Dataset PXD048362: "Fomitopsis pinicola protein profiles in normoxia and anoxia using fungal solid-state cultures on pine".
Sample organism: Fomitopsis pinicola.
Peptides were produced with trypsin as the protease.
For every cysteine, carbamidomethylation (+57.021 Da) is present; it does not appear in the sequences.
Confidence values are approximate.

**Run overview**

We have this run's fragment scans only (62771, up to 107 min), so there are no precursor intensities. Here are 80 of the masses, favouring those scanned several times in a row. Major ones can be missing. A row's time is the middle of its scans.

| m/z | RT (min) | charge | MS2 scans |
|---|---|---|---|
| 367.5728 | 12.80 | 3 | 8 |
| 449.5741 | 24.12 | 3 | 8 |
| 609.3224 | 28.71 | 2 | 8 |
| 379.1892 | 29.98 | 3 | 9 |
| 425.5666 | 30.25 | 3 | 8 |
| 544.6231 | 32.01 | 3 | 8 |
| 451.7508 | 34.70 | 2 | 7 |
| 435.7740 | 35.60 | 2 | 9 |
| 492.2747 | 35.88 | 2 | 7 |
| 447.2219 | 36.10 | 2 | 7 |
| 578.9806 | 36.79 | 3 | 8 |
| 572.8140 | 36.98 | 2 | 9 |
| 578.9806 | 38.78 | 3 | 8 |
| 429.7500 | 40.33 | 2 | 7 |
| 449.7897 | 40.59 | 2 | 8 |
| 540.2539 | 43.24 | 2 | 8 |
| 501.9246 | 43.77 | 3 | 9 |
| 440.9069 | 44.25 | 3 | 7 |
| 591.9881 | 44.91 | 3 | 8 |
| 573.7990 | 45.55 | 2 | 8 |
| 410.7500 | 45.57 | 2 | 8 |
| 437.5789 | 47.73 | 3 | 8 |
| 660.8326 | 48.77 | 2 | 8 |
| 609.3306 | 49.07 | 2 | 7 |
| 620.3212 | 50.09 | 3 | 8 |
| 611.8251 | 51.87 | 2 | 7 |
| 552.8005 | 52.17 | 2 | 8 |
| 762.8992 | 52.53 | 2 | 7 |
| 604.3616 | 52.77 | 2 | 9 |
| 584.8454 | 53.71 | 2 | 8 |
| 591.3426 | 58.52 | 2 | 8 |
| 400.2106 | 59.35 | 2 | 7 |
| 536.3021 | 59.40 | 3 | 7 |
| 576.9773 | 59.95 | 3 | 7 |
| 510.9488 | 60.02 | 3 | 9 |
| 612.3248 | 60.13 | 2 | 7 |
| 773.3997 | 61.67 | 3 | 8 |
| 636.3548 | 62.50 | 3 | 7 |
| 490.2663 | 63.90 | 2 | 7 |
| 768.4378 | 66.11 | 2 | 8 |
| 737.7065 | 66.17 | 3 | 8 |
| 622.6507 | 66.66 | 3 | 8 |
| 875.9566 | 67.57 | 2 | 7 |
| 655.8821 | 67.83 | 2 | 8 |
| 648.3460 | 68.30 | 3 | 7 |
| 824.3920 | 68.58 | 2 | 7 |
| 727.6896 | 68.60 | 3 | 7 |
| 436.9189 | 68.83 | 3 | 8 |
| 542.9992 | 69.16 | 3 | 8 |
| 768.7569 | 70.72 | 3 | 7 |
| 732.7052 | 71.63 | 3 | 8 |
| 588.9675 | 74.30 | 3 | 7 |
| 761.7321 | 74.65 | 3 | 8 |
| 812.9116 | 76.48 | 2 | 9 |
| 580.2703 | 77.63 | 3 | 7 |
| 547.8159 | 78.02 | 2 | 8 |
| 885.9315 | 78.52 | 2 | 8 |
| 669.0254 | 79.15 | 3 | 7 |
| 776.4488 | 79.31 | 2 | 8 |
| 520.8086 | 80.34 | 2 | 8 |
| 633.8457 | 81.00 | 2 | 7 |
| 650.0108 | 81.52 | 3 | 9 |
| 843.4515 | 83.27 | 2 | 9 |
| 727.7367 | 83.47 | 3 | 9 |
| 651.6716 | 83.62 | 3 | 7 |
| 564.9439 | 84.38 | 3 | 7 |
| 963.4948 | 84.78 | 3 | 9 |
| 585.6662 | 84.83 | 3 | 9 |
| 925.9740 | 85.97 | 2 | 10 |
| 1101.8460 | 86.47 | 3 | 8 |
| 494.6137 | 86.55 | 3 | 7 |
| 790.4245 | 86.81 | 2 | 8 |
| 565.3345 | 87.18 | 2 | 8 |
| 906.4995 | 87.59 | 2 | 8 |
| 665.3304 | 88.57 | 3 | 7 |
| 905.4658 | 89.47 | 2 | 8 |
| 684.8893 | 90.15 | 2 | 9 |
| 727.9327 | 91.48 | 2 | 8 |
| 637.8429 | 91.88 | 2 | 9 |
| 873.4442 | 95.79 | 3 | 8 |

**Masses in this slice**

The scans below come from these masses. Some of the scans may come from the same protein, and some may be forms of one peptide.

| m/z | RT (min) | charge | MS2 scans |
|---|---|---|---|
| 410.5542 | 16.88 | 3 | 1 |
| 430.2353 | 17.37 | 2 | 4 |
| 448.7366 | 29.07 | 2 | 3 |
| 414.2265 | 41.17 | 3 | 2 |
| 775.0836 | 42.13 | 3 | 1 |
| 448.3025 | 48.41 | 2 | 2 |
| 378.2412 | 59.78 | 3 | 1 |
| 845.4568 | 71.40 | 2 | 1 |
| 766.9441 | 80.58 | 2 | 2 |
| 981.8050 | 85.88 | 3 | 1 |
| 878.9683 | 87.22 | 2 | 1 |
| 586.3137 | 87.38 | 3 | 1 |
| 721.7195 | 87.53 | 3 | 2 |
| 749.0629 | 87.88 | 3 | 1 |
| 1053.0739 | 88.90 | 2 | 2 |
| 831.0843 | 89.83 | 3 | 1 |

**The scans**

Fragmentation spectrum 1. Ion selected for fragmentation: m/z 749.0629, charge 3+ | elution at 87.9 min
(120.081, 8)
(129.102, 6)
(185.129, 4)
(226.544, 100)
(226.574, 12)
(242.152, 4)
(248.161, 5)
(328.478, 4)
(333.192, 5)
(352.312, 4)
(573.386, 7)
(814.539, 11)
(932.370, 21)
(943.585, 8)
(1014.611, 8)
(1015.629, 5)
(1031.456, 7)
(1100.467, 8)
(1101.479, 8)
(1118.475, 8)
Ion assignments: 932.370 (b7) | 814.539 (y8) | 1101.479 (b9-H2O iso1) | 943.585 (y9) | 1014.611 (y10) | 1100.467 (b9-H2O) | 1118.475 (b9) | 1031.456 (b8) | 573.386 (y5) | 129.102 (y1-H2O) | 248.161 (y2)
First choice: IRCEEEDVSLAEGALIVLTK - 0.90
From: RuvB-like helicase (FOMPIDRAFT_1030917, S8FCW8, Fomitopsis schrenkii)

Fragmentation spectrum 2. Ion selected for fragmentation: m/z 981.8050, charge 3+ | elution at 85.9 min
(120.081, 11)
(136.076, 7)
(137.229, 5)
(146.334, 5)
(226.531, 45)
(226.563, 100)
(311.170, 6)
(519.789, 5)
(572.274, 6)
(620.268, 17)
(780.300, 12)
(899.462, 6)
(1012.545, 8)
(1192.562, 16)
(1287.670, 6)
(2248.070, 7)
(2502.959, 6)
Ion assignments: 620.268 (y5) | 780.300 (y6) | 120.081 (imm(F)) | 1012.545 (b9) | 136.076 (imm(Y)) | 1287.670 (b11) | 572.274 (b5) | 899.462 (b8)
First choice: RNDSVIVDLFQGQYQSTLVCPECSK - 0.90
From: ubiquitinyl hydrolase 1 (FOMPIDRAFT_72574, S8E7A4, Fomitopsis schrenkii)

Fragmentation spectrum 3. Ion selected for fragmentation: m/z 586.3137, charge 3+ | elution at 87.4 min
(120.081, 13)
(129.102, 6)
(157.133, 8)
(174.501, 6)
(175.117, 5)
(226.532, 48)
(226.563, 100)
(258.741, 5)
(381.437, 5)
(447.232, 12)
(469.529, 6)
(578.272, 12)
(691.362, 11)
Ion assignments: 447.232 (y4) | 578.272 (y5) | 691.362 (y6) | 157.133 (a2) | 175.117 (y1)
First choice: ALENELSPLVIMASNR - 0.90
From: RuvB-like helicase (FOMPIDRAFT_1030917, S8FCW8, Fomitopsis schrenkii)

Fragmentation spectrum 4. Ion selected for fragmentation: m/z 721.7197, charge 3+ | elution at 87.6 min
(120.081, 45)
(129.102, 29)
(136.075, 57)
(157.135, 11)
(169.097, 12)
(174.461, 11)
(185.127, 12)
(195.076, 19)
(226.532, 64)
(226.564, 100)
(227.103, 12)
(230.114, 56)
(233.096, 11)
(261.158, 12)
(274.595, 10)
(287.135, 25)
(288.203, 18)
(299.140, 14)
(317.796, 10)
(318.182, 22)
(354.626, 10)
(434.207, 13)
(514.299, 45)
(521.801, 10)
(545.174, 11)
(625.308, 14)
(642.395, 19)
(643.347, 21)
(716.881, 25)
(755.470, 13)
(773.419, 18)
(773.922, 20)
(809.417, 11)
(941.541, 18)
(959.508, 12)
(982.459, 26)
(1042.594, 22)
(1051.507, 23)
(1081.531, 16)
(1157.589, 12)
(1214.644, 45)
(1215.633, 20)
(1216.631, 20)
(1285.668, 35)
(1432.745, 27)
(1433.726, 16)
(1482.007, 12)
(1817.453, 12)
Ion assignments: 230.114 (b2) | 1214.644 (y11) | 514.299 (y4) | 120.081 (imm(F)) | 1285.668 (y12) | 1432.745 (y13) | 287.135 (b3) | 716.881 (y13 2+) | 1042.594 (y9) | 318.182 (internal GFL) | 643.347 (y12 2+) | 773.922 (y14 2+ iso1) | 642.395 (y5) | 288.203 (y2) | 773.419 (y14 2+) | 941.541 (y8) | 755.470 (y6) | 434.207 (b4) | 261.158 (internal FL) | 185.127 (internal LA) | 227.103 (internal PE) | 157.135 (internal LA-CO) | 521.801 (y9 2+)
First choice: TQGFLALFAGDTGEIKPELR - 0.99
From: RuvB-like helicase (FOMPIDRAFT_1030917, S8FCW8, Fomitopsis schrenkii)

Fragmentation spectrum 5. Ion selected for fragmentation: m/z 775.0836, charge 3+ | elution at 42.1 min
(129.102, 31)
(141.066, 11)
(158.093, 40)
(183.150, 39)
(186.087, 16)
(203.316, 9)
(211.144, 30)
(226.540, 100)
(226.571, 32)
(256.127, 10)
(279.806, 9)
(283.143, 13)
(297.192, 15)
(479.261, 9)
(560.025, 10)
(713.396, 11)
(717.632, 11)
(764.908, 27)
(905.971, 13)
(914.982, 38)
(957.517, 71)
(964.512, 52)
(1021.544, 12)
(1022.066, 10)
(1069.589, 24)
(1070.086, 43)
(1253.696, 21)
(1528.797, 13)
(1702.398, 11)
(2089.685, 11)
Ion assignments: 957.517 (y9) | 964.512 (y19 2+) | 1070.086 (y21 2+ iso1) | 158.093 (a2) | 183.150 (internal PI-CO) | 914.982 (y18 2+) | 211.144 (internal PI) | 764.908 (y15 2+) | 1069.589 (y21 2+) | 1253.696 (y12) | 186.087 (b2) | 297.192 (internal PAK) | 283.143 (b3) | 1528.797 (y15) | 905.971 (y18-H2O 2+) | 713.396 (y21 3+) | 479.261 (y9 2+)
First choice: NAPIVSNVTSSPAKPVLSNASNR - 0.90
From: ubiquitinyl hydrolase 1 (FOMPIDRAFT_72574, S8E7A4, Fomitopsis schrenkii)

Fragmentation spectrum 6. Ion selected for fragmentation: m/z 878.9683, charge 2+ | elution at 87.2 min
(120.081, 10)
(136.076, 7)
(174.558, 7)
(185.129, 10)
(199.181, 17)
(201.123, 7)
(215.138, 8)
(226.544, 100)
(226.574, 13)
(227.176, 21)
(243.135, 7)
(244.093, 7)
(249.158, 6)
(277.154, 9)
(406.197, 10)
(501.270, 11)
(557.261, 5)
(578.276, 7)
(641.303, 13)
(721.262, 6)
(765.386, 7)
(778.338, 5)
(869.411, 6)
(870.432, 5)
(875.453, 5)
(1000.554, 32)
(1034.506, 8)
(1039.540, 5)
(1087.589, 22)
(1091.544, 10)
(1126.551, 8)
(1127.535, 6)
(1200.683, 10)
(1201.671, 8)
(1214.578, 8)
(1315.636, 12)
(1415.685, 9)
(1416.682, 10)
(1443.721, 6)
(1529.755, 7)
Ion assignments: 1000.554 (y9) | 1087.589 (y10) | 1200.683 (y11) | 185.129 (b2) | 578.276 (y5) | 557.261 (b5)
First choice: ALENELSPLVIMASNR - 0.90
From: RuvB-like helicase (FOMPIDRAFT_1030917, S8FCW8, Fomitopsis schrenkii)

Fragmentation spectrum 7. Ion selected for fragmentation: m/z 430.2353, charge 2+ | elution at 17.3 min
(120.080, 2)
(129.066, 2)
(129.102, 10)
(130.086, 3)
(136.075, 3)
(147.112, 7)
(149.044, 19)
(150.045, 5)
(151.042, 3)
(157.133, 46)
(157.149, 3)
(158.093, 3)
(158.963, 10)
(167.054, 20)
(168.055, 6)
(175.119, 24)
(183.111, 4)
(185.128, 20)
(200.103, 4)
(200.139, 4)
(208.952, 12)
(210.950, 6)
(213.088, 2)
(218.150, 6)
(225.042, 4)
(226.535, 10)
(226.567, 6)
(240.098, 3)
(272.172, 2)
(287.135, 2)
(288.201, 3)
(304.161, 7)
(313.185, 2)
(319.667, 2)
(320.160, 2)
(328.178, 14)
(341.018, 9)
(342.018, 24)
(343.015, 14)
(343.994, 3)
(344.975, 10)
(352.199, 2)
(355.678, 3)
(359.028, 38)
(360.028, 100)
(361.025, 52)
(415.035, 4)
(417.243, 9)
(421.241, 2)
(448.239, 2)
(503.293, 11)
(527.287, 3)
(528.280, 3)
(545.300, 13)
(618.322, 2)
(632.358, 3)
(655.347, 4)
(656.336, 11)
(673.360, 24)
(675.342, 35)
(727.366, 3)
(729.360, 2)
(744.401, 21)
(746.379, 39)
Ion assignments: 157.133 (a2) | 746.379 (y7) | 675.342 (y6) | 175.119 (y1) | 185.128 (b2) | 503.293 (y4) | 288.201 (y2) | 158.093 (y1-NH3) | 618.322 (y5)
First choice: IAGDNTLR - 0.95
From: RuvB-like helicase (FOMPIDRAFT_1030917, S8FCW8, Fomitopsis schrenkii)
Probable co-eluting peptide: LAQQLER, charge 2, m/z 429.25; its peaks: 304.161 (y2) | 313.185 (b3) | 417.243 (y3) | 545.300 (y4) | 673.360 (y5) | 744.401 (y6)

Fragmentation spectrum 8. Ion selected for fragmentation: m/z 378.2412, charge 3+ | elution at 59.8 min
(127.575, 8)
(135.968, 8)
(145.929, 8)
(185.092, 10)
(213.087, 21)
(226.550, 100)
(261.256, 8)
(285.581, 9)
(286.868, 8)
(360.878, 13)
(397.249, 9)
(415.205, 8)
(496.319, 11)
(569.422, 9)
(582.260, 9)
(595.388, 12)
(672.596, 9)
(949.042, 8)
Ion assignments: 595.388 (y5) | 496.319 (y4) | 397.249 (y3)
First choice: VPDILVVHLK - 0.90
From: ubiquitinyl hydrolase 1 (FOMPIDRAFT_72574, S8E7A4, Fomitopsis schrenkii)

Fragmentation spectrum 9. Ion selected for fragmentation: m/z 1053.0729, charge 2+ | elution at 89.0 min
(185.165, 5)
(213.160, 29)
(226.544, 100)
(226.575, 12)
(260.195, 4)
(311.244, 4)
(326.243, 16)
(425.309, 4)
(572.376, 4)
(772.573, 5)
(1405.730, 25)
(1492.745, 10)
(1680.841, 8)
Ion assignments: 213.160 (b2) | 1405.730 (y12) | 326.243 (b3) | 1492.745 (y13) | 1680.841 (y15) | 185.165 (a2) | 572.376 (y5) | 260.195 (y2) | 425.309 (b4)
First choice: VLIVSTSPYSEDEIAQIIK - 0.90
From: RuvB-like helicase (FOMPIDRAFT_1030917, S8FCW8, Fomitopsis schrenkii)

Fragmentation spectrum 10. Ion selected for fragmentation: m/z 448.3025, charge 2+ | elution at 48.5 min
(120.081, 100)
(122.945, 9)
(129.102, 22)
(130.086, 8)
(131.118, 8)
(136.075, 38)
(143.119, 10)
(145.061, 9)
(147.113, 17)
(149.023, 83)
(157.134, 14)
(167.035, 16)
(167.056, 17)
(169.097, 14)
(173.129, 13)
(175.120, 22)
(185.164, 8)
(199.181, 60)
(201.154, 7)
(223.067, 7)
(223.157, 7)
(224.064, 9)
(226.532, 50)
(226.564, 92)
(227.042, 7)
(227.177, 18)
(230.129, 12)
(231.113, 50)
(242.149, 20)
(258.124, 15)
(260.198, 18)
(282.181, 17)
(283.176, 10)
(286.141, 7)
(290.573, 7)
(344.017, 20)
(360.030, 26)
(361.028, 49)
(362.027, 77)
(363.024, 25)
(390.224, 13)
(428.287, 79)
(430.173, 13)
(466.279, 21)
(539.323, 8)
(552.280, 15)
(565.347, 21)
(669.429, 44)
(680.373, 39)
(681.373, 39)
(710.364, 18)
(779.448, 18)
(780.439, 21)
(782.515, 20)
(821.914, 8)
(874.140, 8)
Ion assignments: 428.287 (y4) | 199.181 (a2) | 669.429 (y6) | 129.102 (y1-H2O) | 782.515 (y7) | 260.198 (y2) | 227.177 (b2) | 147.113 (y1) | 130.086 (y1-NH3) | 539.323 (y5-NH3)
First choice: ILLQPALK - 0.80
From: Superoxide dismutase (FOMPIDRAFT_1024765, S8E4G4, Fomitopsis schrenkii), if the peptide is right

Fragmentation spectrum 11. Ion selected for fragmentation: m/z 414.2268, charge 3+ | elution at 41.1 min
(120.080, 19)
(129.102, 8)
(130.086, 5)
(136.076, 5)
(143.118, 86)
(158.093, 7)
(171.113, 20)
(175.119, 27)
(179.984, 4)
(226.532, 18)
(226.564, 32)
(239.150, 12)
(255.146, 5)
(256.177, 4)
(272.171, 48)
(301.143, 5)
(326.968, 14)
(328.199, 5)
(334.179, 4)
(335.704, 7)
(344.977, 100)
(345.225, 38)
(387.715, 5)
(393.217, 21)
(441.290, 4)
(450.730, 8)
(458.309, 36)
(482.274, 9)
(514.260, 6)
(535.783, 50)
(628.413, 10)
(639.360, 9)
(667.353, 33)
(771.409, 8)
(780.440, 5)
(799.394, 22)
Ion assignments: 143.118 (a2) | 535.783 (y9 2+) | 272.171 (y2) | 175.119 (y1) | 393.217 (y6 2+) | 171.113 (b2) | 450.730 (y7 2+) | 335.704 (y5 2+) | 158.093 (y1-NH3) | 514.260 (internal DRLE) | 255.146 (y2-NH3)
First choice: GLGLDDRLEPR - 0.99
From: RuvB-like helicase (FOMPIDRAFT_1030917, S8FCW8, Fomitopsis schrenkii)
Probable co-eluting peptide: VRPEQGLLGLR, charge 3, m/z 413.25; its peaks: 256.177 (b2) | 345.225 (y3) | 458.309 (y4) | 482.274 (b4) | 628.413 (y6) | 667.353 (b6) | 780.440 (b7)

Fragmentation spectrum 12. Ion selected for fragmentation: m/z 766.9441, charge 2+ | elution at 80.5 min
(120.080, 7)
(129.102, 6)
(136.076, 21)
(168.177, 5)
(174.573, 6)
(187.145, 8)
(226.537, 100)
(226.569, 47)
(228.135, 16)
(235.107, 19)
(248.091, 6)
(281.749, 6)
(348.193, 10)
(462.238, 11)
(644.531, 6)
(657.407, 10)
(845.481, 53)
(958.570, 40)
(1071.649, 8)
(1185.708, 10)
Ion assignments: 845.481 (y8) | 958.570 (y9) | 136.076 (imm(Y)) | 235.107 (b2) | 228.135 (internal LN) | 462.238 (b4) | 657.407 (y6) | 348.193 (b3) | 1185.708 (y11) | 1071.649 (y10)
First choice: YALNLISTAQVIAR - 0.90
From: RuvB-like helicase (FOMPIDRAFT_1030917, S8FCW8, Fomitopsis schrenkii)

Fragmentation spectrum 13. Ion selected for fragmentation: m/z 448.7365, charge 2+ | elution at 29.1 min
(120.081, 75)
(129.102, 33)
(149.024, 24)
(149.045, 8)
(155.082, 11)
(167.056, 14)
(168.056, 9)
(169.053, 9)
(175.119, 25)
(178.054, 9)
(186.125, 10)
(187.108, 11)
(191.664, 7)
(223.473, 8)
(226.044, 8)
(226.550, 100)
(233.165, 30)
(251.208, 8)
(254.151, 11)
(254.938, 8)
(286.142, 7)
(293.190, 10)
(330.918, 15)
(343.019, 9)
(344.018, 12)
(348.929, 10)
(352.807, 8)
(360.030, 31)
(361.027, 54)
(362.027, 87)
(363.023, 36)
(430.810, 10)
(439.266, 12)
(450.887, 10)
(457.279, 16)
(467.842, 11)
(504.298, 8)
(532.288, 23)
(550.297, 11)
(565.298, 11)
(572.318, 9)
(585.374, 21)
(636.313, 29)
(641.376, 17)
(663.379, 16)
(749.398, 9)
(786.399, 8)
Ion assignments: -
First choice: not identified

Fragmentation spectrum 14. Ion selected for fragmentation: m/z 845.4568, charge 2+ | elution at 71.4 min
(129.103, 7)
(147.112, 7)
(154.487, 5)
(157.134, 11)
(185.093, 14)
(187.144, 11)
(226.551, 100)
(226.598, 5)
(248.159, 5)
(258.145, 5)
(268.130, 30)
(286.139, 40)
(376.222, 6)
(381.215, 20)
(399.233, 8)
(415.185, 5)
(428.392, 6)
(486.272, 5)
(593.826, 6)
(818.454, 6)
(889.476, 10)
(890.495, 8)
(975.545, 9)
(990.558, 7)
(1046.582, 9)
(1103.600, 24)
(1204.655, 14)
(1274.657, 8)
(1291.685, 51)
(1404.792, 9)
Ion assignments: 1291.685 (y12) | 286.139 (b3) | 268.130 (b3-H2O) | 1103.600 (y10) | 381.215 (b4-H2O) | 1204.655 (y11) | 185.093 (b2) | 975.545 (y8) | 1404.792 (y13) | 1046.582 (y9) | 399.233 (internal ELR) | 1274.657 (y12-NH3) | 147.112 (y1) | 129.103 (y1-H2O) | 593.826 (y11-H2O 2+) | 258.145 (a3) | 248.159 (y2)
First choice: [Acetyl]-AATISTGATELRDITK - 0.99
From: RuvB-like helicase (FOMPIDRAFT_1030917, S8FCW8, Fomitopsis schrenkii)

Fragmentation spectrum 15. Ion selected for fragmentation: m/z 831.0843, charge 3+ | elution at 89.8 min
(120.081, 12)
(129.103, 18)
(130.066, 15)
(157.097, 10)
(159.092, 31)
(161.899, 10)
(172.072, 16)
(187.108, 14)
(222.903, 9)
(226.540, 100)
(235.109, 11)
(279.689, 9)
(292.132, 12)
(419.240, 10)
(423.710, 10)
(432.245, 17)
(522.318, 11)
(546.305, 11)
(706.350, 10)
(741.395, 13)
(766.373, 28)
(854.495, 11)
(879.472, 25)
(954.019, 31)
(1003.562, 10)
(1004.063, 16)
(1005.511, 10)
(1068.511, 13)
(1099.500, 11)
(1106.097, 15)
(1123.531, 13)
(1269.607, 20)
Ion assignments: 159.092 (y3-H2O 2+) | 766.373 (y7) | 879.472 (y8) | 129.103 (y1-H2O) | 432.245 (y4) | 741.395 (b8) | 1068.511 (y21 2+)
First choice: QLNAATAAIQGSGWGWLGYNPSTK - 0.60
From: Superoxide dismutase (FOMPIDRAFT_1024765, S8E4G4, Fomitopsis schrenkii), if the peptide is right

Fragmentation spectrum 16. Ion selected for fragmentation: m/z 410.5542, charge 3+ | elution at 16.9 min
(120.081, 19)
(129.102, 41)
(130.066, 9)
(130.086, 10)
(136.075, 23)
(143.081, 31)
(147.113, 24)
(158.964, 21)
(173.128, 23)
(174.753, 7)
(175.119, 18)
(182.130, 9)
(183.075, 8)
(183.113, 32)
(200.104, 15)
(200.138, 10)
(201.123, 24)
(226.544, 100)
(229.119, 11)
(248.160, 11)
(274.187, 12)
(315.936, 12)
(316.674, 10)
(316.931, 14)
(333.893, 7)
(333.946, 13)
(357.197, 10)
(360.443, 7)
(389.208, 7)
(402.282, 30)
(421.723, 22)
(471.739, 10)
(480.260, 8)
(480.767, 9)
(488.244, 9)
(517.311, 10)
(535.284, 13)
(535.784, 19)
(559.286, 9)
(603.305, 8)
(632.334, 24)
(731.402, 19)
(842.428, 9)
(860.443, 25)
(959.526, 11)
Ion assignments: 129.102 (y1-H2O) | 143.081 (b2) | 402.282 (y3) | 860.443 (y7) | 147.113 (y1) | 632.334 (y5) | 421.723 (y7-H2O 2+) | 731.402 (y6) | 535.784 (y9-NH3 2+) | 535.284 (y9-H2O 2+) | 959.526 (y8) | 357.197 (y6-H2O 2+) | 517.311 (y4) | 130.086 (y1-NH3) | 316.674 (y5 2+) | 842.428 (y7-H2O) | 480.260 (y8 2+)
First choice: AAQVEVDDVRK - 0.99
From: RuvB-like helicase (FOMPIDRAFT_1030917, S8FCW8, Fomitopsis schrenkii)

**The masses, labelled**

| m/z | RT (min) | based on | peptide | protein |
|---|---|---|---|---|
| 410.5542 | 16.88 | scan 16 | AAQVEVDDVRK | RuvB-like helicase (S8FCW8) |
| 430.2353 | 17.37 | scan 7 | IAGDNTLR | RuvB-like helicase (S8FCW8) |
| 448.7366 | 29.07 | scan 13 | unlabelled | - |
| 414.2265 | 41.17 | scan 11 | GLGLDDRLEPR | RuvB-like helicase (S8FCW8) |
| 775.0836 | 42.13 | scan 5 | NAPIVSNVTSSPAKPVLSNASNR | ubiquitinyl hydrolase 1 (S8E7A4) |
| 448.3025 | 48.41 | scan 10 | ILLQPALK (uncertain) | Superoxide dismutase (S8E4G4), if the peptide is right |
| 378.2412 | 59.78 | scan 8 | VPDILVVHLK | ubiquitinyl hydrolase 1 (S8E7A4) |
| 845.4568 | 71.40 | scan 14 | [Acetyl]-AATISTGATELRDITK | RuvB-like helicase (S8FCW8) |
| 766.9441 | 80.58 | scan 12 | YALNLISTAQVIAR | RuvB-like helicase (S8FCW8) |
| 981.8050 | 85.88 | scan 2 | RNDSVIVDLFQGQYQSTLVCPECSK | ubiquitinyl hydrolase 1 (S8E7A4) |
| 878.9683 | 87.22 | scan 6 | ALENELSPLVIMASNR | RuvB-like helicase (S8FCW8) |
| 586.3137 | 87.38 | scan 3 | ALENELSPLVIMASNR | RuvB-like helicase (S8FCW8) |
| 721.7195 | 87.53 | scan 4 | TQGFLALFAGDTGEIKPELR | RuvB-like helicase (S8FCW8) |
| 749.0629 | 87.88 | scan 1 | IRCEEEDVSLAEGALIVLTK | RuvB-like helicase (S8FCW8) |
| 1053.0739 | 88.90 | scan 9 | VLIVSTSPYSEDEIAQIIK | RuvB-like helicase (S8FCW8) |
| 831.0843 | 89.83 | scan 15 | QLNAATAAIQGSGWGWLGYNPSTK (uncertain) | Superoxide dismutase (S8E4G4), if the peptide is right |

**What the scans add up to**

- Scans 1, 3, 4, 6, 7, 9, 11, 12, 14 and 16: 9 peptides of RuvB-like helicase (FOMPIDRAFT_1030917, S8FCW8, Fomitopsis schrenkii). These scans cover residues 2-17, 29-39, 252-271, 313-328, 352-412 and 416-426 of its 465 residues.
- Scans 2, 5 and 8: 3 peptides of ubiquitinyl hydrolase 1 (FOMPIDRAFT_72574, S8E7A4, Fomitopsis schrenkii). These scans cover residues 336-358, 523-547 and 948-957 of its 1280 residues.